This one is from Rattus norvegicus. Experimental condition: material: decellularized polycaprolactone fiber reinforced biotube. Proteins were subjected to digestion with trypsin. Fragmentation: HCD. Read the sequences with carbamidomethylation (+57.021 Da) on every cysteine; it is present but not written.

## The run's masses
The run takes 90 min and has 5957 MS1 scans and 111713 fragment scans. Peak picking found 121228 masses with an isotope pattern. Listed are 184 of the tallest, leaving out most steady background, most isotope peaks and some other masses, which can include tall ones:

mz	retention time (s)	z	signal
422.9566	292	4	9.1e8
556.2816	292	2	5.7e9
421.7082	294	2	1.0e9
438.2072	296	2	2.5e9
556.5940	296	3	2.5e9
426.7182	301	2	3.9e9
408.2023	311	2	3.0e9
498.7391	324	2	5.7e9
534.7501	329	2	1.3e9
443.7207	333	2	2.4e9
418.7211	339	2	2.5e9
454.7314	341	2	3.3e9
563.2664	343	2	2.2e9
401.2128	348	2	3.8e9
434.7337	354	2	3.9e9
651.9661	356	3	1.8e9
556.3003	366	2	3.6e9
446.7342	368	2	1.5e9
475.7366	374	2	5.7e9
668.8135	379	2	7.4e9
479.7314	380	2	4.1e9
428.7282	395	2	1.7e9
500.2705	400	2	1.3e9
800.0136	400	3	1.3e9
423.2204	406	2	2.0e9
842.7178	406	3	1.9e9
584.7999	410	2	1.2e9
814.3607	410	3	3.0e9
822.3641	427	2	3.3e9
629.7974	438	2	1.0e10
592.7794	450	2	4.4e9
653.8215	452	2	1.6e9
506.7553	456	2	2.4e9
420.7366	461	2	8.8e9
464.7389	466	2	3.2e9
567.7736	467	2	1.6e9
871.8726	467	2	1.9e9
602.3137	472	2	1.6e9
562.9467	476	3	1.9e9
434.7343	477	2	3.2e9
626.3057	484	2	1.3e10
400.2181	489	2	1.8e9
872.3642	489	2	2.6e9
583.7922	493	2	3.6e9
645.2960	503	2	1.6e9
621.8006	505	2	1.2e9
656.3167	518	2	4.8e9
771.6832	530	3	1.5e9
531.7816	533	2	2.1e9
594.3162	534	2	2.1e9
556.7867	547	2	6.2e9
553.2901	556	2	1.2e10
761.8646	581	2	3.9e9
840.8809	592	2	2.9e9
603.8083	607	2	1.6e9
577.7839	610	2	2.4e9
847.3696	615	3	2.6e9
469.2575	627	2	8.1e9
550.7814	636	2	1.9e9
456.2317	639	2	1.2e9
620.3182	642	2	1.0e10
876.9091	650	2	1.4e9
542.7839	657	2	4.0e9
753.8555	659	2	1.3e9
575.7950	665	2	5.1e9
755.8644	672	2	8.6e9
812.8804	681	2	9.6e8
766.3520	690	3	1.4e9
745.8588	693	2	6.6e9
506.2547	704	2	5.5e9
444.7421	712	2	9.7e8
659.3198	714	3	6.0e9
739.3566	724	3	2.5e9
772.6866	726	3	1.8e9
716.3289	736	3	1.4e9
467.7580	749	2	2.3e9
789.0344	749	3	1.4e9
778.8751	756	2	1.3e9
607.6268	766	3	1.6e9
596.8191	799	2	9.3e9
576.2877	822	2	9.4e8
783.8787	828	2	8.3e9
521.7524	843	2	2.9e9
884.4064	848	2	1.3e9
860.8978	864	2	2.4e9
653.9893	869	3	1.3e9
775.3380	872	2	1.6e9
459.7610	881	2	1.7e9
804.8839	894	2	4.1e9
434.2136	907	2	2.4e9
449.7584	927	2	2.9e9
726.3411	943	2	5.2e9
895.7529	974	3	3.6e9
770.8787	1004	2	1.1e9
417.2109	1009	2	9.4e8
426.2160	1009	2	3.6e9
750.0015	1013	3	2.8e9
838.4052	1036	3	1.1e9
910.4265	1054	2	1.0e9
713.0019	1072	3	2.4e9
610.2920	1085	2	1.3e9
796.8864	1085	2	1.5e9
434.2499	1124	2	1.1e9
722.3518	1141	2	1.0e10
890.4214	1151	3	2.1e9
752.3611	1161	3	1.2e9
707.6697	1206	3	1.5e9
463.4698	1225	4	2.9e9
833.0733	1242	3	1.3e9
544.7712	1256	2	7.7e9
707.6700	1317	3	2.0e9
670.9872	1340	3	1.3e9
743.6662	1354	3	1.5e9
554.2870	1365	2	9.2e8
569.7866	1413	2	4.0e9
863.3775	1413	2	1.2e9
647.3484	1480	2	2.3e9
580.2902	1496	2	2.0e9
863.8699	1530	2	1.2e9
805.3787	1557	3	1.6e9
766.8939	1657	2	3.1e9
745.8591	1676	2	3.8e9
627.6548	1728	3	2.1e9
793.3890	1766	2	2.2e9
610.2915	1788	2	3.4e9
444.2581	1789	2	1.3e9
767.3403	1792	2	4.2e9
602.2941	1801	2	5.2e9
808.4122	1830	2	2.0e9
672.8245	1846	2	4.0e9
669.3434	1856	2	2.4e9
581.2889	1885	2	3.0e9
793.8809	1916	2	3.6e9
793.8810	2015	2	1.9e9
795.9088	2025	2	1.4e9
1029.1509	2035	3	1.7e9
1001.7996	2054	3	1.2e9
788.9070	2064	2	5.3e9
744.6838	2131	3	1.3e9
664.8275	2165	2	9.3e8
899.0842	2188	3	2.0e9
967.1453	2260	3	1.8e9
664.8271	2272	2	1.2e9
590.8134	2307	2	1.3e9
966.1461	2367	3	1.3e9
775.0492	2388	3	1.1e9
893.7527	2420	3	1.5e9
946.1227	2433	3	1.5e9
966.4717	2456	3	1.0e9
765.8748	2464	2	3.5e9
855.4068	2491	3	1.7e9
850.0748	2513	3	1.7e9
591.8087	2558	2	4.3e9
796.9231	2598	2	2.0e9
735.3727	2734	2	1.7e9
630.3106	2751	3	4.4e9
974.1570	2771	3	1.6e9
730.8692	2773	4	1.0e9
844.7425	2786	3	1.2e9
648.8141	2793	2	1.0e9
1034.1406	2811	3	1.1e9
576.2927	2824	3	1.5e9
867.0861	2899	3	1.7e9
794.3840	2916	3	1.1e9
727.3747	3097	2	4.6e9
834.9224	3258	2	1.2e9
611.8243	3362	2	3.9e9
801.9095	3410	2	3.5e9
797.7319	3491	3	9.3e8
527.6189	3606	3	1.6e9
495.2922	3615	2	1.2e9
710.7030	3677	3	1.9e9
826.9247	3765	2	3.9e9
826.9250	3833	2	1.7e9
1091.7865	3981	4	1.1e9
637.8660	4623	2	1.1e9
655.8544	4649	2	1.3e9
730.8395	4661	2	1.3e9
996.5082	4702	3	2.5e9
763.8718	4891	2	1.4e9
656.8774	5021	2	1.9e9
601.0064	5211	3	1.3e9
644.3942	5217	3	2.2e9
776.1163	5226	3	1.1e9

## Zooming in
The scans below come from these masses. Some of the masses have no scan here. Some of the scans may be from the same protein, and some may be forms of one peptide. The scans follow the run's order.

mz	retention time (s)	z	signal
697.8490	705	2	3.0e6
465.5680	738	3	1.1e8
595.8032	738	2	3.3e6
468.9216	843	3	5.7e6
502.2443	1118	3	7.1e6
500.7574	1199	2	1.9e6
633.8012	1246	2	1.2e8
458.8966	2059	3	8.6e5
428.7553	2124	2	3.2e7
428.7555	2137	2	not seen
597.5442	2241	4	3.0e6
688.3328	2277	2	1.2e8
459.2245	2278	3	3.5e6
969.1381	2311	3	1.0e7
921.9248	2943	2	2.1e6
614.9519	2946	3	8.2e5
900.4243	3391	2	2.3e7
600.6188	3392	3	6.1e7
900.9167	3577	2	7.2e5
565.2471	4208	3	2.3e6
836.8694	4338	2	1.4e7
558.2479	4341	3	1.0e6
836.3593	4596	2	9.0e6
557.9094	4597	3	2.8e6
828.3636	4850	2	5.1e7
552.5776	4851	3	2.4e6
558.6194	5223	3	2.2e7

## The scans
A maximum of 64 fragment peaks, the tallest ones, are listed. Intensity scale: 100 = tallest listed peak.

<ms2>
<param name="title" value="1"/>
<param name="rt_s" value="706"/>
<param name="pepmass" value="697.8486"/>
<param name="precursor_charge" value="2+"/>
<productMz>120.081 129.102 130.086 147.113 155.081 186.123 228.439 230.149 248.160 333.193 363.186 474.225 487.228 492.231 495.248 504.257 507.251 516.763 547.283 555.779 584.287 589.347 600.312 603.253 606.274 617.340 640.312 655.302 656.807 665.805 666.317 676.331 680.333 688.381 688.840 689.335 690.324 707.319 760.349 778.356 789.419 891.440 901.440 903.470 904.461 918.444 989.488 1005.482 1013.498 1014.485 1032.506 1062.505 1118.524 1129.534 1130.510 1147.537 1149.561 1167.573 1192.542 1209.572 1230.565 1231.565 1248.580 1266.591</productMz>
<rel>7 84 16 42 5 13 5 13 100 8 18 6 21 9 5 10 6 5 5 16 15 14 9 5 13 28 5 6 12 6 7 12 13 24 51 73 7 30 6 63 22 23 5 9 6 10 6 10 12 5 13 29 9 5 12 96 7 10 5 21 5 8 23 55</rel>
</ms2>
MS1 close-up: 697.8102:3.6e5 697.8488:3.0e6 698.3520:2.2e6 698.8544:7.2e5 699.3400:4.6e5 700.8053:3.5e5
Candidate peptides:
  KGFGNIATNEDTK (99%)
Source protein: Fibrinogen beta chain (Fgb, P14480)
Matched peaks:
m/z 147.11: y1
m/z 248.16: y2
m/z 363.19: y3
m/z 492.23: y4
m/z 606.27: y5
m/z 707.32: y6
m/z 778.36: y7
m/z 891.44: y8
m/z 1005.48: y9
m/z 1062.51: y10
m/z 1209.57: y11
m/z 1266.59: y12
m/z 186.12: b2
m/z 333.19: b3
m/z 504.26: b5
m/z 617.34: b6
m/z 688.38: b7
m/z 789.42: b8
m/z 903.47: b9
m/z 1032.51: b10
m/z 516.76: b10²⁺
m/z 1147.54: b11
m/z 1248.58: b12
m/z 129.10: y1-H2O
m/z 130.09: y1-NH3
m/z 230.15: y2-H2O
m/z 474.23: y4-H2O
m/z 760.35: y7-H2O
m/z 1192.54: y11-NH3
m/z 487.23: b5-NH3
m/z 600.31: b6-NH3
m/z 1014.49: b10-H2O
m/z 1129.53: b11-H2O
m/z 1130.51: b11-NH3
m/z 1230.57: b12-H2O
m/z 1231.57: b12-NH3
m/z 589.35: a6
m/z 688.84: precursor-H2O²⁺
m/z 689.34: precursor-NH3²⁺
m/z 120.08: immonium F

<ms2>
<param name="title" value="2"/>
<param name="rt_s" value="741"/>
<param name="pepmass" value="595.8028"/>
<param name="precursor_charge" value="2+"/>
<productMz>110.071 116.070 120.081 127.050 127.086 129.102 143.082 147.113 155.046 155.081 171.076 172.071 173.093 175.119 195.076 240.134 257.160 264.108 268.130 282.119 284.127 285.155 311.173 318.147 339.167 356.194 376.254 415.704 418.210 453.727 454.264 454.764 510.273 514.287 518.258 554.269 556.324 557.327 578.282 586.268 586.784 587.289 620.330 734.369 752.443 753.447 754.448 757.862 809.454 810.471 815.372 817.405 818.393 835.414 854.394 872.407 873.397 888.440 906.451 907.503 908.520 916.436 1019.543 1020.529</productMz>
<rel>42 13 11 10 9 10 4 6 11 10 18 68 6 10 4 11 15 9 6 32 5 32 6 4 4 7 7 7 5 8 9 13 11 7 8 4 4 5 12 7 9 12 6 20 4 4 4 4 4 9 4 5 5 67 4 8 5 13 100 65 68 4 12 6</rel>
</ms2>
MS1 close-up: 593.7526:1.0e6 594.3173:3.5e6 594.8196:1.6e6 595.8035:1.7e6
Candidate peptides:
  GNIATNEDTKK (99%)
Source protein: Fibrinogen beta chain (Fgb, P14480)
Matched peaks:
m/z 147.11: y1
m/z 376.25: y3
m/z 620.33: y5
m/z 734.37: y6
m/z 835.41: y7
m/z 418.21: y7²⁺
m/z 906.45: y8
m/z 453.73: y8²⁺
m/z 1019.54: y9
m/z 510.27: y9²⁺
m/z 172.07: b2
m/z 285.16: b3
m/z 356.19: b4
m/z 129.10: y1-H2O
m/z 817.41: y7-H2O
m/z 818.39: y7-NH3
m/z 888.44: y8-H2O
m/z 155.05: b2-NH3
m/z 268.13: b3-NH3
m/z 339.17: b4-NH3
m/z 257.16: a3
m/z 587.29: precursor-NH3²⁺
m/z 155.08: int(AT-H2O)
m/z 173.09: int(AT)

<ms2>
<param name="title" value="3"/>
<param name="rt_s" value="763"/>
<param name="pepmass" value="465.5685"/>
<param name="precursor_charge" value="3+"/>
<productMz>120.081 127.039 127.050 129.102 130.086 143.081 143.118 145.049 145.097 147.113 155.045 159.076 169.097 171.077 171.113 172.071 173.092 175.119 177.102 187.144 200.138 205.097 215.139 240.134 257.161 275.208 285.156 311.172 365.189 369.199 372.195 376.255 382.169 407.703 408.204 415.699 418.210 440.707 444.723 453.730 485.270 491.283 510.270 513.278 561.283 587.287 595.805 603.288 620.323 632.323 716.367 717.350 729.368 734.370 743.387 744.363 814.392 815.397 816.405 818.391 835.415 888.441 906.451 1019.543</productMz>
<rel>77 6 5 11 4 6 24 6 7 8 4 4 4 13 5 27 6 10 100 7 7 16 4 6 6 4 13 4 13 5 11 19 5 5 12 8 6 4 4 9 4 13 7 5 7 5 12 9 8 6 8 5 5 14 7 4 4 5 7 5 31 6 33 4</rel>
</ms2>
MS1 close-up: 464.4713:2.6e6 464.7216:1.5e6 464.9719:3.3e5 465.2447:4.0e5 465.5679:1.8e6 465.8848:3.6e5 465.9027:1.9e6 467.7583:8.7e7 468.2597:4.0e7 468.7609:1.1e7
Compared with scan 2, the neutral mass is about 204.09 Da heavier. The two peak together, so the shorter may have broken off the longer in the ion source. Shared peaks include that scan's y5, y6, y7, y7²⁺, y8, y8²⁺, y9 and y9²⁺.
Candidate peptides:
  GFGNIATNEDTKK (99%)
Source protein: Fibrinogen beta chain (Fgb, P14480)
Matched peaks:
m/z 147.11: y1
m/z 275.21: y2
m/z 376.26: y3
m/z 491.28: y4
m/z 620.32: y5
m/z 734.37: y6
m/z 835.42: y7
m/z 418.21: y7²⁺
m/z 906.45: y8
m/z 453.73: y8²⁺
m/z 1019.54: y9
m/z 510.27: y9²⁺
m/z 595.81: y11²⁺
m/z 205.10: b2
m/z 129.10: y1-H2O
m/z 130.09: y1-NH3
m/z 818.39: y7-NH3
m/z 888.44: y8-H2O
m/z 444.72: y8-H2O²⁺
m/z 587.29: y11-NH3²⁺
m/z 177.10: a2
m/z 145.10: int(AT-CO)
m/z 172.07: int(GN)
m/z 173.09: int(AT)
m/z 285.16: int(GNI)
m/z 120.08: immonium F

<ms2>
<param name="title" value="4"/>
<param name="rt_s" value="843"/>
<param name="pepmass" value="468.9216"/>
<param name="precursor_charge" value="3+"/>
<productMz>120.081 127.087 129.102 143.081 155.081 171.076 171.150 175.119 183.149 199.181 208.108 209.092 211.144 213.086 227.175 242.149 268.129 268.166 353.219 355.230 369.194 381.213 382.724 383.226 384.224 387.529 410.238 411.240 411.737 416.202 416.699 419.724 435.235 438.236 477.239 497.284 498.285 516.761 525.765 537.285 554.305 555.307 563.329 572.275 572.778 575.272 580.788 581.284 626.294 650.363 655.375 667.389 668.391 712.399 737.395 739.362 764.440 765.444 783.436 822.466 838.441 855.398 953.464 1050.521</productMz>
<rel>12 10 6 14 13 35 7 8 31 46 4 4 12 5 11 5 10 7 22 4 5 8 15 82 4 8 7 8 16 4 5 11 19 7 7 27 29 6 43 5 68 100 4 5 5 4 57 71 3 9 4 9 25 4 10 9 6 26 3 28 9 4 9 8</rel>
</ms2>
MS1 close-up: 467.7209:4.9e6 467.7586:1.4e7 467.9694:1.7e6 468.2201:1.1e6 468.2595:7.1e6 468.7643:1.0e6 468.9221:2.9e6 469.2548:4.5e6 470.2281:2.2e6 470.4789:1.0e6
Candidate peptides:
  LIQPDTSSKPYR (99%)
Source protein: Fibrinogen beta chain (Fgb, P14480)
Matched peaks:
m/z 175.12: y1
m/z 435.24: y3
m/z 563.33: y4
m/z 650.36: y5
m/z 737.40: y6
m/z 838.44: y7
m/z 419.72: y7²⁺
m/z 953.46: y8
m/z 477.24: y8²⁺
m/z 1050.52: y9
m/z 525.77: y9²⁺
m/z 227.18: b2
m/z 355.23: b3
m/z 516.76: y9-H2O²⁺
m/z 580.79: y10-H2O²⁺
m/z 581.28: y10-NH3²⁺
m/z 199.18: a2

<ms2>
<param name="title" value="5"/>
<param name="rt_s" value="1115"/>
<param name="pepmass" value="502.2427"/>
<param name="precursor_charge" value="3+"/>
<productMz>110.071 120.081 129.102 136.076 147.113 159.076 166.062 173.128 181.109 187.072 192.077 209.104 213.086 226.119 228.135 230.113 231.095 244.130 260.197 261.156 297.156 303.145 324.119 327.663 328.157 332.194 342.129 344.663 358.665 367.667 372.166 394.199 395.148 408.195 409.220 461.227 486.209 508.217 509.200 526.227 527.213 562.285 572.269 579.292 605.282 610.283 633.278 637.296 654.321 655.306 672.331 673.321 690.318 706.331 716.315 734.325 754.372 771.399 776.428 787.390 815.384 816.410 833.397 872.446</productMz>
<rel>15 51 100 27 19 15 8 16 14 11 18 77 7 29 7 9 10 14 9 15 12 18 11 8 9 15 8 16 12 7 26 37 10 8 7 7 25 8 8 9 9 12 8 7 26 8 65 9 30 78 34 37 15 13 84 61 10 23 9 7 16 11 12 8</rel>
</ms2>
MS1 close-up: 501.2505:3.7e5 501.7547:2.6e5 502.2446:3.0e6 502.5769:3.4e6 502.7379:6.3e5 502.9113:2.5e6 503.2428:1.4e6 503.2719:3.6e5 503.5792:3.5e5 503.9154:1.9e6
Candidate peptides:
  AHYGGFTVQT[Dehydrated]EANK (45%)
  AHYGGFTVQTE[Dehydrated]ANK (5%)
The doubt is over which residue is modified.
Source protein: Fibrinogen beta chain (Fgb, P14480), if the peptide is right
Matched peaks for the first candidate:
m/z 147.11: y1
m/z 261.16: y2
m/z 332.19: y3
m/z 672.33: y6
m/z 771.40: y7
m/z 872.45: y8
m/z 209.10: b2
m/z 372.17: b3
m/z 486.21: b5
m/z 633.28: b6
m/z 734.33: b7
m/z 367.67: b7²⁺
m/z 833.40: b8
m/z 129.10: y1-H2O
m/z 244.13: y2-NH3
m/z 654.32: y6-H2O
m/z 655.31: y6-NH3
m/z 327.66: y6-H2O²⁺
m/z 328.16: y6-NH3²⁺
m/z 754.37: y7-NH3
m/z 716.32: b7-H2O
m/z 358.67: b7-H2O²⁺
m/z 815.38: b8-H2O
m/z 408.20: b8-H2O²⁺
m/z 181.11: a2
m/z 605.28: a6
m/z 706.33: a7
m/z 213.09: int(T[Dehydrated]E)
m/z 228.14: int(VQ)
m/z 110.07: immonium H
m/z 120.08: immonium F
m/z 136.08: immonium Y

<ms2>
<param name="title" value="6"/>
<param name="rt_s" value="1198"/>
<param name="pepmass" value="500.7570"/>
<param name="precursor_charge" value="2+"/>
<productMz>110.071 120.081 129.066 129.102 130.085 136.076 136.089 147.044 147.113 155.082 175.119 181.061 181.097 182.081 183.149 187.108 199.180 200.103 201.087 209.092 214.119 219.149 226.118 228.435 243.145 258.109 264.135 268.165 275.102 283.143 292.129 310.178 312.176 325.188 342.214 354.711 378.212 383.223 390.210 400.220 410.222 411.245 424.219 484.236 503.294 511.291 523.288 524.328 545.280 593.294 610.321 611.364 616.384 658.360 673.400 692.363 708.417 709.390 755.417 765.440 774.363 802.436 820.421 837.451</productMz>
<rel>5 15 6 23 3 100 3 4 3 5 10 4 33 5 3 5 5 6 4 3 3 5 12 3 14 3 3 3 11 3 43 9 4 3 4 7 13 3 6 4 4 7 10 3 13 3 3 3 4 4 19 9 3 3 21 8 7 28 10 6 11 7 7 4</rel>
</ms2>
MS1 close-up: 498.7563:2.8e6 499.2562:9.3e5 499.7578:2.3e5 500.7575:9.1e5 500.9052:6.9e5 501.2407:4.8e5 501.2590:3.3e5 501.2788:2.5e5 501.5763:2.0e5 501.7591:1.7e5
Candidate peptides:
  YQVSVNKY (99%)
Source protein: Fibrinogen beta chain (Fgb, P14480)
Matched peaks:
m/z 182.08: y1
m/z 310.18: y2
m/z 424.22: y3
m/z 523.29: y4
m/z 610.32: y5
m/z 709.39: y6
m/z 837.45: y7
m/z 292.13: b2
m/z 410.22: b7²⁺
m/z 593.29: y5-NH3
m/z 692.36: y6-NH3
m/z 820.42: y7-NH3
m/z 275.10: b2-NH3
m/z 264.14: a2
m/z 187.11: int(VS)
m/z 214.12: int(VN)
m/z 243.15: int(NK)
m/z 342.21: int(VNK)
m/z 400.22: int(VSVN)
m/z 136.08: immonium Y

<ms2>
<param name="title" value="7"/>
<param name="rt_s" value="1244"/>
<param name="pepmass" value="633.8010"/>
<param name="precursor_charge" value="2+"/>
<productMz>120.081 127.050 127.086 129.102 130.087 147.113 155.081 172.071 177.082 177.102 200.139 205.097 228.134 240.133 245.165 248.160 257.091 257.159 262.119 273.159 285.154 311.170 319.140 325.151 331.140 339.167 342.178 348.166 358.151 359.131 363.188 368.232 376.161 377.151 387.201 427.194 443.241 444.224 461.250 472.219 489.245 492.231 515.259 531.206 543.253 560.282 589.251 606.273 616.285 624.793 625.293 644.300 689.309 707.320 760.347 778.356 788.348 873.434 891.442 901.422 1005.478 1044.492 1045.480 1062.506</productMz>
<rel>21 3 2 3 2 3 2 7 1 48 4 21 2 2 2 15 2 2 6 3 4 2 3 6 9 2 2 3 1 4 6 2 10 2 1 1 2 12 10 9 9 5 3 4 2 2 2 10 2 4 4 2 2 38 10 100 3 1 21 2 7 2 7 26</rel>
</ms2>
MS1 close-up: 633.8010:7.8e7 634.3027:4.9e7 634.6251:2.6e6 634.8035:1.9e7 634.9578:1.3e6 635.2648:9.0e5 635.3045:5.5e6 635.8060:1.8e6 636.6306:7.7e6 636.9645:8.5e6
Compared with scan 1, the neutral mass is about 128.10 Da lighter. Recurring here: that scan's y3, y4, y5, y6, y7, y8, y9 and y10. Shifted by that mass: that scan's b3 to 205.10 (b2 here), b5 to 376.16 (b4 here), b6 to 489.25 (b5 here), b7 to 560.28 (b6 here).
Candidate peptides:
  GFGNIATNEDTK (99%)
Source protein: Fibrinogen beta chain (Fgb, P14480)
Matched peaks:
m/z 147.11: y1
m/z 248.16: y2
m/z 363.19: y3
m/z 492.23: y4
m/z 606.27: y5
m/z 707.32: y6
m/z 778.36: y7
m/z 891.44: y8
m/z 1005.48: y9
m/z 1062.51: y10
m/z 205.10: b2
m/z 262.12: b3
m/z 376.16: b4
m/z 489.25: b5
m/z 560.28: b6
m/z 129.10: y1-H2O
m/z 130.09: y1-NH3
m/z 589.25: y5-NH3
m/z 689.31: y6-H2O
m/z 760.35: y7-H2O
m/z 873.43: y8-H2O
m/z 1044.49: y10-H2O
m/z 1045.48: y10-NH3
m/z 358.15: b4-H2O
m/z 359.13: b4-NH3
m/z 472.22: b5-NH3
m/z 543.25: b6-NH3
m/z 644.30: b7-NH3
m/z 177.10: a2
m/z 348.17: a4
m/z 461.25: a5
m/z 624.79: precursor-H2O²⁺
m/z 625.29: precursor-NH3²⁺
m/z 172.07: int(GN)
m/z 200.14: int(NI-CO)
m/z 228.13: int(NI)
m/z 285.15: int(GNI)
m/z 319.14: int(FGN)
m/z 120.08: immonium F

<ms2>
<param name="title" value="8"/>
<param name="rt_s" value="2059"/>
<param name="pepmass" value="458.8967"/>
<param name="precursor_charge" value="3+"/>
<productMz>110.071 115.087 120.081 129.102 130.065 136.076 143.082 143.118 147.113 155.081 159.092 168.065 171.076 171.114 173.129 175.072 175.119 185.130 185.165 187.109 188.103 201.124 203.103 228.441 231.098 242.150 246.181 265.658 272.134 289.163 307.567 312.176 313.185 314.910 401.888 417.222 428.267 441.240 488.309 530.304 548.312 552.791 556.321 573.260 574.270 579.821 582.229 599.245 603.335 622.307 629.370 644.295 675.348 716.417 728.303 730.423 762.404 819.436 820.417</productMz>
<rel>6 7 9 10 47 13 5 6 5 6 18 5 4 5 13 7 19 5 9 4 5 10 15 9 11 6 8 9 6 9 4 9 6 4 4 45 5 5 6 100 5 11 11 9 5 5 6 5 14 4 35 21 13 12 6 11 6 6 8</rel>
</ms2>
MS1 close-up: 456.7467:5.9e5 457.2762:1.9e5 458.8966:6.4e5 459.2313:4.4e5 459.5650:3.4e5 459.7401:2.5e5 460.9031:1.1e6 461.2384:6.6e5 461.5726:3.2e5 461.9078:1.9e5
Candidate peptides:
  TENGGWTVIQNR (99%)
Source protein: Fibrinogen beta chain (Fgb, P14480)
Matched peaks:
m/z 175.12: y1
m/z 289.16: y2
m/z 417.22: y3
m/z 530.30: y4
m/z 265.66: y4²⁺
m/z 629.37: y5
m/z 730.42: y6
m/z 231.10: b2
m/z 272.13: y2-NH3
m/z 728.30: b7-H2O
m/z 203.10: a2
m/z 173.13: int(TV-CO)
m/z 201.12: int(TV)
m/z 242.15: int(IQ)
m/z 159.09: immonium W

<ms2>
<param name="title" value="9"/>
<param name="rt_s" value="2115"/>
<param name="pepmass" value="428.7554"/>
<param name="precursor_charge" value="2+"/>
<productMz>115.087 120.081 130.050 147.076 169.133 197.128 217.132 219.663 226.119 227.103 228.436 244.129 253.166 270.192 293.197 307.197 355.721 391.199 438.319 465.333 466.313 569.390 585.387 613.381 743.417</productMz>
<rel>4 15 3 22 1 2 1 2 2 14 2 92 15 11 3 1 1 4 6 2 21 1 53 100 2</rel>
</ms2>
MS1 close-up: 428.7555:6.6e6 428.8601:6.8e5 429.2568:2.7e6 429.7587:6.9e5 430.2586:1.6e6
Candidate peptides:
  IRPVFPQ (98%)
Source protein: Fibrinogen beta chain (Fgb, P14480)
Matched peaks:
m/z 147.08: y1
m/z 244.13: y2
m/z 391.20: y3
m/z 743.42: y6
m/z 270.19: b2
m/z 466.31: b4
m/z 613.38: b5
m/z 307.20: b5²⁺
m/z 355.72: b6²⁺
m/z 130.05: y1-NH3
m/z 226.12: y2-H2O
m/z 227.10: y2-NH3
m/z 253.17: b2-NH3
m/z 438.32: a4
m/z 585.39: a5
m/z 169.13: int(PV-CO)
m/z 197.13: int(PV)
m/z 120.08: immonium F

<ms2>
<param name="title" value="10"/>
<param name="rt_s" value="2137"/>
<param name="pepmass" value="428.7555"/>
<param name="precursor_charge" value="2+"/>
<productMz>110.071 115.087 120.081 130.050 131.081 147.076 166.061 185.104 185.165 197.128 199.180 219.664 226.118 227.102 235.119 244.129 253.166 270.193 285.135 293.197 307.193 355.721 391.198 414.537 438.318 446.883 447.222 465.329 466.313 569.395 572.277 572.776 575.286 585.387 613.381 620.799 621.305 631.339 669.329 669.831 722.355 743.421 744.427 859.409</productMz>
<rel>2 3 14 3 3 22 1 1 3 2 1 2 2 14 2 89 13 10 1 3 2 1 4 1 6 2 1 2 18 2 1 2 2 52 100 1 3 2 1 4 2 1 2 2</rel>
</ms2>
Same precursor as scan 9 and at about the same time. Recurring here: scan 9's b4, b5, b5²⁺, b6²⁺, y1, y2, y3 and y6.
Candidate peptides:
  IRPVFPQ (98%)
Source protein: Fibrinogen beta chain (Fgb, P14480)
Matched peaks:
m/z 147.08: y1
m/z 244.13: y2
m/z 391.20: y3
m/z 743.42: y6
m/z 270.19: b2
m/z 466.31: b4
m/z 613.38: b5
m/z 307.19: b5²⁺
m/z 355.72: b6²⁺
m/z 130.05: y1-NH3
m/z 226.12: y2-H2O
m/z 227.10: y2-NH3
m/z 253.17: b2-NH3
m/z 438.32: a4
m/z 585.39: a5
m/z 197.13: int(PV)
m/z 120.08: immonium F

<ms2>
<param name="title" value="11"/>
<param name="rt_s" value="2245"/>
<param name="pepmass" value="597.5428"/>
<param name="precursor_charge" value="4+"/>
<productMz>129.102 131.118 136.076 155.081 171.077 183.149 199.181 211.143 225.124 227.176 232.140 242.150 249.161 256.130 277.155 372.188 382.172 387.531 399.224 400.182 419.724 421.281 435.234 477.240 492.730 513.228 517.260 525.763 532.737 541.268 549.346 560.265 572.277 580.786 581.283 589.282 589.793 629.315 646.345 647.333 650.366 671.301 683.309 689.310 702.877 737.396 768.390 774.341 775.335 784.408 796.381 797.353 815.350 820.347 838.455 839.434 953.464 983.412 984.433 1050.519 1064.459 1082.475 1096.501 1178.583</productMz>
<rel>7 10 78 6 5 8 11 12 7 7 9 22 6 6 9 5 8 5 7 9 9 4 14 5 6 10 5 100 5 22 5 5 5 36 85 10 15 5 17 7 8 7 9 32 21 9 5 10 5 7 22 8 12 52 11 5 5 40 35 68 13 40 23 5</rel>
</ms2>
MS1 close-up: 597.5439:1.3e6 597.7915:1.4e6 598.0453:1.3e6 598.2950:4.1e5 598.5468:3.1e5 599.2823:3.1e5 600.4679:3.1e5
Relative to scan 4, this peptide measures about 982.40 Da heavier. Shared peaks include scan 4's y3, y5, y6, y7²⁺, y8, y8²⁺, y9 and y9²⁺.
Candidate peptides:
  KGGETSEMYLIQPDTSSKPYR (99%)
Source protein: Fibrinogen beta chain (Fgb, P14480)
Matched peaks:
m/z 435.23: y3
m/z 650.37: y5
m/z 737.40: y6
m/z 419.72: y7²⁺
m/z 953.46: y8
m/z 477.24: y8²⁺
m/z 1050.52: y9
m/z 525.76: y9²⁺
m/z 1178.58: y10
m/z 589.79: y10²⁺
m/z 646.35: y11²⁺
m/z 702.88: y12²⁺
m/z 784.41: y13²⁺
m/z 372.19: b4
m/z 560.27: b6
m/z 689.31: b7
m/z 820.35: b8
m/z 983.41: b9
m/z 1096.50: b10
m/z 580.79: y10-H2O²⁺
m/z 581.28: y10-NH3²⁺
m/z 671.30: b7-H2O
m/z 199.18: int(LI-CO)
m/z 227.18: int(LI)
m/z 242.15: int(IQ)
m/z 249.16: int(YL-CO)
m/z 277.16: int(YL)
m/z 136.08: immonium Y

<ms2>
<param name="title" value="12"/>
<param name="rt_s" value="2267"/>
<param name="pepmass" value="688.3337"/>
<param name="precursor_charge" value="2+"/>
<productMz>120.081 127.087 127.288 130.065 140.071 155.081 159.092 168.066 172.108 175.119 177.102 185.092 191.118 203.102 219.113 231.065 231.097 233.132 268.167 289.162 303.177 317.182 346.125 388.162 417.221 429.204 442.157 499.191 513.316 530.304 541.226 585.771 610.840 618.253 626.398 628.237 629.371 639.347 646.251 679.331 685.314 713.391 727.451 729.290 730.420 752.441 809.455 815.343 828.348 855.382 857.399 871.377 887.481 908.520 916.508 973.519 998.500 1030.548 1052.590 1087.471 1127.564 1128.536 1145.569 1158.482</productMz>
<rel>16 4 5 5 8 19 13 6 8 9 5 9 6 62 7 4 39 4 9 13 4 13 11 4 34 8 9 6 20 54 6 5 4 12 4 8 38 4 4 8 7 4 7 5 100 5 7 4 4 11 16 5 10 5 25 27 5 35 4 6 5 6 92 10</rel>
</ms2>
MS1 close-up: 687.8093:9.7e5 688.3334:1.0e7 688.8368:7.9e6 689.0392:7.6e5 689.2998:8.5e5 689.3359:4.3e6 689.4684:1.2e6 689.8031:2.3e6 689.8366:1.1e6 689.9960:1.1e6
Against scan 8, this peptide measures about 0.98 Da heavier. Shared peaks include that scan's b2, y1, y2, y3, y4, y5 and y6.
Candidate peptides:
  TEN[Deamidated]GGWTVIQNR (99%)
Source protein: Fibrinogen beta chain (Fgb, P14480)
Matched peaks:
m/z 175.12: y1
m/z 289.16: y2
m/z 417.22: y3
m/z 530.30: y4
m/z 629.37: y5
m/z 730.42: y6
m/z 916.51: y7
m/z 973.52: y8
m/z 1030.55: y9
m/z 1145.57: y10
m/z 231.10: b2
m/z 346.13: b3
m/z 646.25: b6
m/z 713.39: y6-NH3
m/z 1127.56: y10-H2O
m/z 1128.54: y10-NH3
m/z 442.16: b5-H2O
m/z 628.24: b6-H2O
m/z 729.29: b7-H2O
m/z 828.35: b8-H2O
m/z 203.10: a2
m/z 618.25: a6
m/z 679.33: precursor-H2O²⁺
m/z 159.09: immonium W

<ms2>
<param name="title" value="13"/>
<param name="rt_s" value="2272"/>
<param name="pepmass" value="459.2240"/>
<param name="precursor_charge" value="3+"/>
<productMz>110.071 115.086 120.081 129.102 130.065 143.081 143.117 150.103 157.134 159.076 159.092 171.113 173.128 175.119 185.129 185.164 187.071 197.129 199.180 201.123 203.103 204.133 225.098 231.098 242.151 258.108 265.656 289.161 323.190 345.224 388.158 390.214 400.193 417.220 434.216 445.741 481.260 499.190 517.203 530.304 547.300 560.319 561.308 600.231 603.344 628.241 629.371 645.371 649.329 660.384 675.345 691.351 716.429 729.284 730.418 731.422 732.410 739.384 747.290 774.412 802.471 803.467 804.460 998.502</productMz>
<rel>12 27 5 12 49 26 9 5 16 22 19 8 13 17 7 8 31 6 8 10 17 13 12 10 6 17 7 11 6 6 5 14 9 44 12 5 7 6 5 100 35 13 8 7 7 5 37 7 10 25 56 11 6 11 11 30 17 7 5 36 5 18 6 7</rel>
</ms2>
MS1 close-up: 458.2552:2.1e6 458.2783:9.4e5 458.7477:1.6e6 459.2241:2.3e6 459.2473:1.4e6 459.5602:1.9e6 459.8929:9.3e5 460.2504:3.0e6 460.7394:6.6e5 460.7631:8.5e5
The same neutral mass as scan 12, at another charge and at about the same time. Shared peaks include scan 12's b2, y1, y2, y3, y4, y5 and y6.
Candidate peptides:
  TEN[Deamidated]GGWTVIQNR (95%)
Source protein: Fibrinogen beta chain (Fgb, P14480)
Matched peaks:
m/z 175.12: y1
m/z 289.16: y2
m/z 417.22: y3
m/z 530.30: y4
m/z 265.66: y4²⁺
m/z 629.37: y5
m/z 730.42: y6
m/z 231.10: b2
m/z 747.29: b7
m/z 400.19: y3-NH3
m/z 729.28: b7-H2O
m/z 203.10: a2
m/z 159.09: immonium W

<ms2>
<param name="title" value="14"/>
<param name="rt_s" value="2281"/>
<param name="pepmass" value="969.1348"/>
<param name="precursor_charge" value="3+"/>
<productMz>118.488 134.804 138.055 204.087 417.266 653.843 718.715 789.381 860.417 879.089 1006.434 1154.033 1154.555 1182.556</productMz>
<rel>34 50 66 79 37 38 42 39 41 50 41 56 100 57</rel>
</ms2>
Candidate peptides: no peptide assigned

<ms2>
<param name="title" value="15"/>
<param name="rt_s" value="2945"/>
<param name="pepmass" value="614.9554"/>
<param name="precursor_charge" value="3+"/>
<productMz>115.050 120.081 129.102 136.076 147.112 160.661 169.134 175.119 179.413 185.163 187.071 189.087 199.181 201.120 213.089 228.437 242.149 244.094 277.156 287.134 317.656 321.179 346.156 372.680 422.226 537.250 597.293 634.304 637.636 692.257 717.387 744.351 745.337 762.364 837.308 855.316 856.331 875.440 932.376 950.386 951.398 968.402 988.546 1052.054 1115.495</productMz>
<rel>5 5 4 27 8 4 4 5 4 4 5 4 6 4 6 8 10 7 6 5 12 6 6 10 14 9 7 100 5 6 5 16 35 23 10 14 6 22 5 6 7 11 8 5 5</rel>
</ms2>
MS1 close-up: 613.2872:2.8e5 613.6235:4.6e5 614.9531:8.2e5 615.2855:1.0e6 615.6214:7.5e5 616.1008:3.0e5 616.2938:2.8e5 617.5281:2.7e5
Candidate peptides:
  GGETSEMYLIQPDTSSK (90%)
Source protein: Fibrinogen beta chain (Fgb, P14480)
Matched peaks:
m/z 147.11: y1
m/z 321.18: y3
m/z 422.23: y4
m/z 537.25: y5
m/z 634.30: y6
m/z 317.66: y6²⁺
m/z 762.36: y7
m/z 875.44: y8
m/z 988.55: y9
m/z 115.05: b2
m/z 244.09: b3
m/z 692.26: b7
m/z 855.32: b8
m/z 968.40: b9
m/z 129.10: y1-H2O
m/z 744.35: y7-H2O
m/z 745.34: y7-NH3
m/z 372.68: y7-H2O²⁺
m/z 837.31: b8-H2O
m/z 950.39: b9-H2O
m/z 187.07: int(GE)
m/z 189.09: int(TS)
m/z 213.09: int(PD)
m/z 242.15: int(IQ)
m/z 277.16: int(YL)
m/z 136.08: immonium Y

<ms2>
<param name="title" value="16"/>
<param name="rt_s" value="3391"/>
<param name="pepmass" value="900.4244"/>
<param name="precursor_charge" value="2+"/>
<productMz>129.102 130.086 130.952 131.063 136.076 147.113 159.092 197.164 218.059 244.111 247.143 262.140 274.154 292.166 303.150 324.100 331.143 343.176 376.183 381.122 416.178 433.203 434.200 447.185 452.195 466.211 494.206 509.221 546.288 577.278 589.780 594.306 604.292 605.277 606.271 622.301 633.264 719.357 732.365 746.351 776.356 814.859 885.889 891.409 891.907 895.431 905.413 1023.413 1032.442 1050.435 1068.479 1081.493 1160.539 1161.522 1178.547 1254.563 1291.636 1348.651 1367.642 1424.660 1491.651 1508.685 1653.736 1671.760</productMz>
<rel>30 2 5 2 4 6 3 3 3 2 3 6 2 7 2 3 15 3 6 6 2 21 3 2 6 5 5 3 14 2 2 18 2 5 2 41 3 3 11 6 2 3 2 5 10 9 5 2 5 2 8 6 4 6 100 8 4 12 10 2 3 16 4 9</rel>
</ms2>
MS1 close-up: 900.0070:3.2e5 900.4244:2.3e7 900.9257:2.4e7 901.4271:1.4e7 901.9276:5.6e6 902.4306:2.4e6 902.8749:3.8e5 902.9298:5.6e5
Candidate peptides:
  KYCGLPGEYWLGNDK (99%)
Source protein: Fibrinogen beta chain (Fgb, P14480)
Matched peaks:
m/z 147.11: y1
m/z 262.14: y2
m/z 376.18: y3
m/z 433.20: y4
m/z 546.29: y5
m/z 732.37: y6
m/z 895.43: y7
m/z 1081.49: y9
m/z 1178.55: y10
m/z 589.78: y10²⁺
m/z 1291.64: y11
m/z 1348.65: y12
m/z 1508.69: y13
m/z 1671.76: y14
m/z 292.17: b2
m/z 452.20: b3
m/z 509.22: b4
m/z 622.30: b5
m/z 719.36: b6
m/z 905.41: b8
m/z 1068.48: b9
m/z 1254.56: b10
m/z 1367.64: b11
m/z 1424.66: b12
m/z 1653.74: b14
m/z 129.10: y1-H2O
m/z 130.09: y1-NH3
m/z 416.18: y4-NH3
m/z 1160.54: y10-H2O
m/z 1161.52: y10-NH3
m/z 1491.65: y13-NH3
m/z 274.15: b2-H2O
m/z 604.29: b5-H2O
m/z 605.28: b5-NH3
m/z 594.31: a5
m/z 891.91: precursor-NH3²⁺
m/z 218.06: int(CG)
m/z 324.10: int(YC)
m/z 331.14: int(CGL)
m/z 381.12: int(YCG)
m/z 447.19: int(PGEY)
m/z 494.21: int(YCGL)
m/z 633.26: int(PGEYW)
m/z 746.35: int(PGEYWL)
m/z 136.08: immonium Y
m/z 159.09: immonium W

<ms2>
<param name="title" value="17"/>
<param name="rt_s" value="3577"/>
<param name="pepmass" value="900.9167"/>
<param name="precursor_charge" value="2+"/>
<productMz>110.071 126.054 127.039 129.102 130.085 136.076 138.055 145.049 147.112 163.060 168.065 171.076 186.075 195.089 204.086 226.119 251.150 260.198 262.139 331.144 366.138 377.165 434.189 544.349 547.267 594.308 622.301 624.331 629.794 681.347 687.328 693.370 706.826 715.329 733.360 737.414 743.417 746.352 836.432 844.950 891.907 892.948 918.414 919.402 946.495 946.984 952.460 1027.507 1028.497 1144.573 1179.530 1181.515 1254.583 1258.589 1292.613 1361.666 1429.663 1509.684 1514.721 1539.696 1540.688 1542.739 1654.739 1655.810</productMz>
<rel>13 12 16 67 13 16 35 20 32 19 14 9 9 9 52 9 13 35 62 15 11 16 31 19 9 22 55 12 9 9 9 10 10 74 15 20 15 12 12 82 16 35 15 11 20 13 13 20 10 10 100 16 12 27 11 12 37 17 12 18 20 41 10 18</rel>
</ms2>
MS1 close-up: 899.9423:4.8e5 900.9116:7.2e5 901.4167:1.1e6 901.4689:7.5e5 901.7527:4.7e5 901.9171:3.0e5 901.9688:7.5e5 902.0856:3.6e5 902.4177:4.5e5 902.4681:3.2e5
Relative to scan 16, the neutral mass is about 0.98 Da heavier. The peaks in common include scan 16's b5, b10, y1 and y2. Moved by the same mass: that scan's b14 to 1654.74, y3 to 377.17, y4 to 434.19, y5 to 547.27, y6 to 733.36.
Candidate peptides:
  KYCGLPGEYWLGN[Deamidated]DK (99%)
Source protein: Fibrinogen beta chain (Fgb, P14480)
Matched peaks:
m/z 147.11: y1
m/z 262.14: y2
m/z 377.17: y3
m/z 434.19: y4
m/z 547.27: y5
m/z 733.36: y6
m/z 1179.53: y10
m/z 1292.61: y11
m/z 1509.68: y13
m/z 622.30: b5
m/z 1254.58: b10
m/z 1539.70: b13
m/z 1654.74: b14
m/z 129.10: y1-H2O
m/z 130.09: y1-NH3
m/z 715.33: y6-H2O
m/z 594.31: a5
m/z 891.91: precursor-H2O²⁺
m/z 331.14: int(CGL)
m/z 746.35: int(PGEYWL)
m/z 136.08: immonium Y
m/z 1540.69: b13 13C

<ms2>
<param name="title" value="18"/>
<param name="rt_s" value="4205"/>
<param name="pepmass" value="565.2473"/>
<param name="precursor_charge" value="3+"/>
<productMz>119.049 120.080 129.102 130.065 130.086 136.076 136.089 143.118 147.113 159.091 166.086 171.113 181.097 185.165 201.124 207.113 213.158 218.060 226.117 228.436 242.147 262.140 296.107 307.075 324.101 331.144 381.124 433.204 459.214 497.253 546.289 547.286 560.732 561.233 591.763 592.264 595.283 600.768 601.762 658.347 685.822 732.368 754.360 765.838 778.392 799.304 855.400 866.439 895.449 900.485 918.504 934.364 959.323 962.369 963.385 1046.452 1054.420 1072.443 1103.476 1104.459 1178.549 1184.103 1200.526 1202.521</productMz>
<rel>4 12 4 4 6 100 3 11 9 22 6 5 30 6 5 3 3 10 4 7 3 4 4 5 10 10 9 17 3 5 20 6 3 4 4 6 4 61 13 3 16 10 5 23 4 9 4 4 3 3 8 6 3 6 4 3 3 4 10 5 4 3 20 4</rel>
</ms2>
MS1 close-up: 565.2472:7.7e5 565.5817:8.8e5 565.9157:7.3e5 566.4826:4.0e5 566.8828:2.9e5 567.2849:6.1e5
Relative to scan 16, this peptide measures about 106.11 Da lighter. Shared peaks include scan 16's y1, y2, y4, y5 and y6. Moved by the same mass: that scan's b8 to 799.30 (b7 here), b9 to 962.37 (b8 here).
Candidate peptides:
  YCGLPGEYWLGNDK + a sodium ion in place of a proton (+21.982 Da) (site open) (90%)
Source protein: Fibrinogen beta chain (Fgb, P14480)
Matched peaks:
m/z 147.11: y1
m/z 262.14: y2
m/z 433.20: y4
m/z 546.29: y5
m/z 732.37: y6
m/z 1046.45: y8
m/z 1103.48: y9
m/z 1200.53: y10
m/z 600.77: y10²⁺
m/z 685.82: y12²⁺
m/z 765.84: y13²⁺
m/z 324.10: b2
m/z 381.12: b3
m/z 799.30: b7
m/z 962.37: b8
m/z 129.10: y1-H2O
m/z 130.09: y1-NH3
m/z 591.76: y10-H2O²⁺
m/z 296.11: a2
m/z 143.12: int(GL-CO)
m/z 171.11: int(GL)
m/z 218.06: int(CG)
m/z 331.14: int(CGL)
m/z 136.08: immonium Y
m/z 159.09: immonium W
m/z 592.26: y10-H2O²⁺ 13C

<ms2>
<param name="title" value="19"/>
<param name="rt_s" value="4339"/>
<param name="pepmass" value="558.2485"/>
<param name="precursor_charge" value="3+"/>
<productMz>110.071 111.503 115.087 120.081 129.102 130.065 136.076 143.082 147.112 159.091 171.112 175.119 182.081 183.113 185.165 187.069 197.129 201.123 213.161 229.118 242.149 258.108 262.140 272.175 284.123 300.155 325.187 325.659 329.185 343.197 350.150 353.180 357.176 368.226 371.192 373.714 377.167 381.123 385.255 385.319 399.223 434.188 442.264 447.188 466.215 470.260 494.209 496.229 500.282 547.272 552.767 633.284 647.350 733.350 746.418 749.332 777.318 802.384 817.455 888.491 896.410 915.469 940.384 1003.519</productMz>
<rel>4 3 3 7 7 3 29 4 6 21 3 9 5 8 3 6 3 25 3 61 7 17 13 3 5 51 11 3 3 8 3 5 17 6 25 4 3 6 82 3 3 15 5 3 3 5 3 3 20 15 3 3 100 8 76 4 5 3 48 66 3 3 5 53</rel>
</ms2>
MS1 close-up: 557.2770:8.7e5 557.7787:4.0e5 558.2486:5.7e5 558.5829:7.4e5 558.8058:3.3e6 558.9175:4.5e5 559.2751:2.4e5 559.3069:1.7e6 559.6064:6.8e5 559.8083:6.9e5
Against scan 17, this peptide measures about 128.10 Da lighter. The peaks in common include that scan's y1, y2, y3, y4, y5 and y6. Shifted by that mass: that scan's b5 to 494.21 (b4 here).
Candidate peptides:
  YCGLPGEYWLGN[Deamidated]DK (90%)
Source protein: Fibrinogen beta chain (Fgb, P14480)
Matched peaks:
m/z 147.11: y1
m/z 262.14: y2
m/z 377.17: y3
m/z 434.19: y4
m/z 547.27: y5
m/z 733.35: y6
m/z 896.41: y7
m/z 381.12: b3
m/z 494.21: b4
m/z 777.32: b7
m/z 940.38: b8
m/z 129.10: y1-H2O
m/z 466.22: a4
m/z 749.33: a7
m/z 136.08: immonium Y
m/z 159.09: immonium W

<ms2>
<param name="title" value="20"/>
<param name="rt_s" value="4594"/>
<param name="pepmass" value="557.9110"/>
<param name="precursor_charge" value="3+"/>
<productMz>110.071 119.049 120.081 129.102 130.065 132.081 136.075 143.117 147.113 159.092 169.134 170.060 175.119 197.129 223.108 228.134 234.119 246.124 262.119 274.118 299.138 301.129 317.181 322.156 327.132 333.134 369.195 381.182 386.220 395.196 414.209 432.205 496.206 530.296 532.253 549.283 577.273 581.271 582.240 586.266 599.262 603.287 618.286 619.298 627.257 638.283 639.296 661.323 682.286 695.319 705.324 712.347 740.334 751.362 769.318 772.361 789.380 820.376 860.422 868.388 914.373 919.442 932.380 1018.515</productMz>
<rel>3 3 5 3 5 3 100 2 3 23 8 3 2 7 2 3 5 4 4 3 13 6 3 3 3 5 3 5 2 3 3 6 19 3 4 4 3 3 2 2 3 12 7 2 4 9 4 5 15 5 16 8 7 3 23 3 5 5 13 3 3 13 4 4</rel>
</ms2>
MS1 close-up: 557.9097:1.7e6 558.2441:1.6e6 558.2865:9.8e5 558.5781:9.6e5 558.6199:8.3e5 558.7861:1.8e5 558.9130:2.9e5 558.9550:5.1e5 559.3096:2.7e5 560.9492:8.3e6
Candidate peptides:
  YYWGGLYSWDM[Oxidation]SK (99%)
Source protein: Fibrinogen beta chain (Fgb, P14480)
Matched peaks:
m/z 147.11: y1
m/z 381.18: y3
m/z 496.21: y4
m/z 682.29: y5
m/z 769.32: y6
m/z 932.38: y7
m/z 327.13: b2
m/z 627.26: b5
m/z 740.33: b6
m/z 129.10: y1-H2O
m/z 317.18: y3-CH4SO
m/z 432.21: y4-CH4SO
m/z 618.29: y5-CH4SO
m/z 333.13: y5-NH3²⁺
m/z 705.32: y6-CH4SO
m/z 868.39: y7-CH4SO
m/z 914.37: y7-H2O
m/z 299.14: a2
m/z 599.26: a5
m/z 712.35: a6
m/z 228.13: int(GGL)
m/z 246.12: int(SW-CO)
m/z 274.12: int(SW)
m/z 301.13: int(WGG)
m/z 136.08: immonium Y
m/z 159.09: immonium W

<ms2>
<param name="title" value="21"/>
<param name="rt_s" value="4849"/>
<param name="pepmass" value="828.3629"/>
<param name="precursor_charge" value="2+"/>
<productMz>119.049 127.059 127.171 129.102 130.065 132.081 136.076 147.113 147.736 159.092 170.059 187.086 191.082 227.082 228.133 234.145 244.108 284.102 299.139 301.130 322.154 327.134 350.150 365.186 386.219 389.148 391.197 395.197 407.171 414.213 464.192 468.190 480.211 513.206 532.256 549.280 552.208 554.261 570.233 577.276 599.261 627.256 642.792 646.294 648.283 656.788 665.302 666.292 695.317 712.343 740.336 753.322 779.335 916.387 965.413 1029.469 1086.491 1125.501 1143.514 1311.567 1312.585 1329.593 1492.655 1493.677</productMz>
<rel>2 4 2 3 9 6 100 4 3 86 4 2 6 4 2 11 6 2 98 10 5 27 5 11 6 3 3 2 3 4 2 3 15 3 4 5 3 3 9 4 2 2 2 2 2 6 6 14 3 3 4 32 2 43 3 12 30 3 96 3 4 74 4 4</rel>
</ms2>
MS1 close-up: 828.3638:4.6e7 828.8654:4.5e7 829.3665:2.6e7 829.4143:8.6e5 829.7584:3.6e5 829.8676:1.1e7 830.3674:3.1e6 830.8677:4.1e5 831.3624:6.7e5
Against scan 20, the neutral mass is about 16.00 Da lighter. Recurring here: that scan's b2, b5, b6 and y1. Shifted by that mass: that scan's y3 to 365.19, y4 to 480.21, y5 to 666.29, y6 to 753.32, y7 to 916.39.
Candidate peptides:
  YYWGGLYSWDMSK (99%)
Source protein: Fibrinogen beta chain (Fgb, P14480)
Matched peaks:
m/z 147.11: y1
m/z 234.15: y2
m/z 365.19: y3
m/z 480.21: y4
m/z 666.29: y5
m/z 753.32: y6
m/z 916.39: y7
m/z 1029.47: y8
m/z 1086.49: y9
m/z 1143.51: y10
m/z 1329.59: y11
m/z 665.30: y11²⁺
m/z 1492.66: y12
m/z 327.13: b2
m/z 570.23: b4
m/z 627.26: b5
m/z 740.34: b6
m/z 129.10: y1-H2O
m/z 648.28: y5-H2O
m/z 1125.50: y10-H2O
m/z 656.79: y11-NH3²⁺
m/z 299.14: a2
m/z 599.26: a5
m/z 712.34: a6
m/z 228.13: int(GGL)
m/z 244.11: int(WG)
m/z 301.13: int(WGG)
m/z 322.15: int(YW-CO)
m/z 350.15: int(YW)
m/z 389.15: int(SWD)
m/z 391.20: int(GGLY)
m/z 407.17: int(YWG)
m/z 414.21: int(WGGL)
m/z 464.19: int(YWGG)
m/z 552.21: int(YSWD)
m/z 136.08: immonium Y
m/z 159.09: immonium W

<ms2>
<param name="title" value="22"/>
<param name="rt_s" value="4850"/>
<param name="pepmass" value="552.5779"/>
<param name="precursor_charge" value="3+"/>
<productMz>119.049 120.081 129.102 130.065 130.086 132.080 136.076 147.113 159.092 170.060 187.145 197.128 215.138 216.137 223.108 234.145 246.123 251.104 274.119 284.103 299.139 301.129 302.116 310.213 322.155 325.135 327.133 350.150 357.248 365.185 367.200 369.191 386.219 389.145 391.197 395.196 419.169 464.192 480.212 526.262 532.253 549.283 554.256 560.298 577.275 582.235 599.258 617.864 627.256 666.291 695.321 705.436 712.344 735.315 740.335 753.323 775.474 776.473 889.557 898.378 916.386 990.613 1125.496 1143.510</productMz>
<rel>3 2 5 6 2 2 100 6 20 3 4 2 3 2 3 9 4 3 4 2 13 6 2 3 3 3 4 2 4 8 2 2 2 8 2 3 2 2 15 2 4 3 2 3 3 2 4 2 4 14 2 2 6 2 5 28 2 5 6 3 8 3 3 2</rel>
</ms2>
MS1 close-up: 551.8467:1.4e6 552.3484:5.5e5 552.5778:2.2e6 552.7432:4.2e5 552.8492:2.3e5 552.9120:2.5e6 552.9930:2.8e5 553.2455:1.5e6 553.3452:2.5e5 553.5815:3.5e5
The same neutral mass as scan 21, at another charge and at about the same time. Recurring here: scan 21's y1, y2, y3, y4, y5, y6, y7 and y10.
Candidate peptides:
  YYWGGLYSWDMSK (99%)
Source protein: Fibrinogen beta chain (Fgb, P14480)
Matched peaks:
m/z 147.11: y1
m/z 234.15: y2
m/z 365.19: y3
m/z 480.21: y4
m/z 666.29: y5
m/z 753.32: y6
m/z 916.39: y7
m/z 1143.51: y10
m/z 327.13: b2
m/z 627.26: b5
m/z 740.34: b6
m/z 129.10: y1-H2O
m/z 130.09: y1-NH3
m/z 216.14: y2-H2O
m/z 325.14: y5-NH3²⁺
m/z 735.32: y6-H2O
m/z 898.38: y7-H2O
m/z 1125.50: y10-H2O
m/z 299.14: a2
m/z 599.26: a5
m/z 712.34: a6
m/z 223.11: int(YS-CO)
m/z 246.12: int(SW-CO)
m/z 251.10: int(YS)
m/z 274.12: int(SW)
m/z 301.13: int(WGG)
m/z 302.12: int(WD)
m/z 322.16: int(YW-CO)
m/z 350.15: int(YW)
m/z 389.15: int(SWD)
m/z 391.20: int(GGLY)
m/z 464.19: int(YWGG)
m/z 136.08: immonium Y
m/z 159.09: immonium W

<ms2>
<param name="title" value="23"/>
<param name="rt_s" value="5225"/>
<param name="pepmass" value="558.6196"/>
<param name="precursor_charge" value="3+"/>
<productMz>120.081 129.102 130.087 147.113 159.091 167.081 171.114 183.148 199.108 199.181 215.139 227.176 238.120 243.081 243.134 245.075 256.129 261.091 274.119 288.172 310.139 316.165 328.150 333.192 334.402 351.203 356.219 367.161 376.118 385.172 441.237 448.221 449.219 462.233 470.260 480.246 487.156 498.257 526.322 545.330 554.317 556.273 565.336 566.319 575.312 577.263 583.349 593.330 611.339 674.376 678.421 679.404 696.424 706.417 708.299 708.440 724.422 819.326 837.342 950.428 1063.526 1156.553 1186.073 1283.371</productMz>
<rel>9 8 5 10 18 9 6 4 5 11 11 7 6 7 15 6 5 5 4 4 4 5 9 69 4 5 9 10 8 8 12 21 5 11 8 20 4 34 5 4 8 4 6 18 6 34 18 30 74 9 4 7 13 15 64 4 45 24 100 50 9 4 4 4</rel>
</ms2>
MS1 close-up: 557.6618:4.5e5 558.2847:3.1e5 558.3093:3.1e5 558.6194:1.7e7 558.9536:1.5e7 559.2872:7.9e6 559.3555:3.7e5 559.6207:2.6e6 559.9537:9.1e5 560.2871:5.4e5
Candidate peptides:
  IGPTELLIEMEDWK (99%)
Source protein: Fibrinogen beta chain (Fgb, P14480)
Matched peaks:
m/z 147.11: y1
m/z 333.19: y2
m/z 448.22: y3
m/z 577.26: y4
m/z 708.30: y5
m/z 837.34: y6
m/z 950.43: y7
m/z 1063.53: y8
m/z 171.11: b2
m/z 498.26: b5
m/z 611.34: b6
m/z 724.42: b7
m/z 129.10: y1-H2O
m/z 130.09: y1-NH3
m/z 316.17: y2-NH3
m/z 819.33: y6-H2O
m/z 351.20: b4-H2O
m/z 480.25: b5-H2O
m/z 593.33: b6-H2O
m/z 706.42: b7-H2O
m/z 470.26: a5
m/z 583.35: a6
m/z 696.42: a7
m/z 199.11: int(PT)
m/z 199.18: int(LL-CO)
m/z 215.14: int(EL-CO)
m/z 227.18: int(LL)
m/z 238.12: int(GPT-H2O)
m/z 243.08: int(EM-H2O)
m/z 243.13: int(EL)
m/z 245.08: int(ED)
m/z 256.13: int(GPT)
m/z 261.09: int(EM)
m/z 310.14: int(PTE-H2O)
m/z 328.15: int(PTE)
m/z 356.22: int(ELL)
m/z 376.12: int(MED)
m/z 385.17: int(GPTE)
m/z 441.24: int(PTEL)
m/z 554.32: int(PTELL)
m/z 159.09: immonium W

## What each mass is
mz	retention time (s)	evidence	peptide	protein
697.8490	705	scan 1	KGFGNIATNEDTK	Fgb
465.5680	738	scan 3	GFGNIATNEDTKK	Fgb
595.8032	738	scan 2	GNIATNEDTKK	Fgb
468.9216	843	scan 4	LIQPDTSSKPYR	Fgb
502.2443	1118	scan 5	AHYGGFTVQT[Dehydrated]EANK (only a guess)	Fgb, if the peptide is right
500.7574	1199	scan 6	YQVSVNKY	Fgb
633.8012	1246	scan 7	GFGNIATNEDTK	Fgb
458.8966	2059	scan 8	TENGGWTVIQNR	Fgb
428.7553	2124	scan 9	IRPVFPQ	Fgb
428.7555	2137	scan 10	IRPVFPQ	Fgb
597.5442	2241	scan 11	KGGETSEMYLIQPDTSSKPYR	Fgb
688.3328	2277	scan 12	TEN[Deamidated]GGWTVIQNR	Fgb
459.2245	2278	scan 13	TEN[Deamidated]GGWTVIQNR	Fgb
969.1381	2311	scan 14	unknown	-
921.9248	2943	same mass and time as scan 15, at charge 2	GGETSEMYLIQPDTSSK	Fgb
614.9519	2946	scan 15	GGETSEMYLIQPDTSSK	Fgb
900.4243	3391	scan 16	KYCGLPGEYWLGNDK	Fgb
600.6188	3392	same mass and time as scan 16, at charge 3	KYCGLPGEYWLGNDK	Fgb
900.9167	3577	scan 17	KYCGLPGEYWLGN[Deamidated]DK	Fgb
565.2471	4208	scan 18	YCGLPGEYWLGNDK with a sodium ion in place of a proton (+21.982 Da); the site is not settled	Fgb
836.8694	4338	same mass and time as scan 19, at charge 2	YCGLPGEYWLGN[Deamidated]DK	Fgb
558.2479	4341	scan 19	YCGLPGEYWLGN[Deamidated]DK	Fgb
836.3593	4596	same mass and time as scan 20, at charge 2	YYWGGLYSWDM[Oxidation]SK	Fgb
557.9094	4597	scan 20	YYWGGLYSWDM[Oxidation]SK	Fgb
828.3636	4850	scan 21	YYWGGLYSWDMSK	Fgb
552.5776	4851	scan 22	YYWGGLYSWDMSK	Fgb
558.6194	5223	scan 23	IGPTELLIEMEDWK	Fgb

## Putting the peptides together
- Scans 1, 2, 3, 4, 6, 7, 8, 9, 10, 11, 12, 13, 15, 16, 17, 18, 19, 20, 21, 22 and 23: 14 peptides of Fibrinogen beta chain (Fgb, P14480). These scans cover residues 235-255, 262-273, 289-316, 323-336, 356-363, 434-446 and 472-478 of its 479 residues. Scan 5 may belong here too.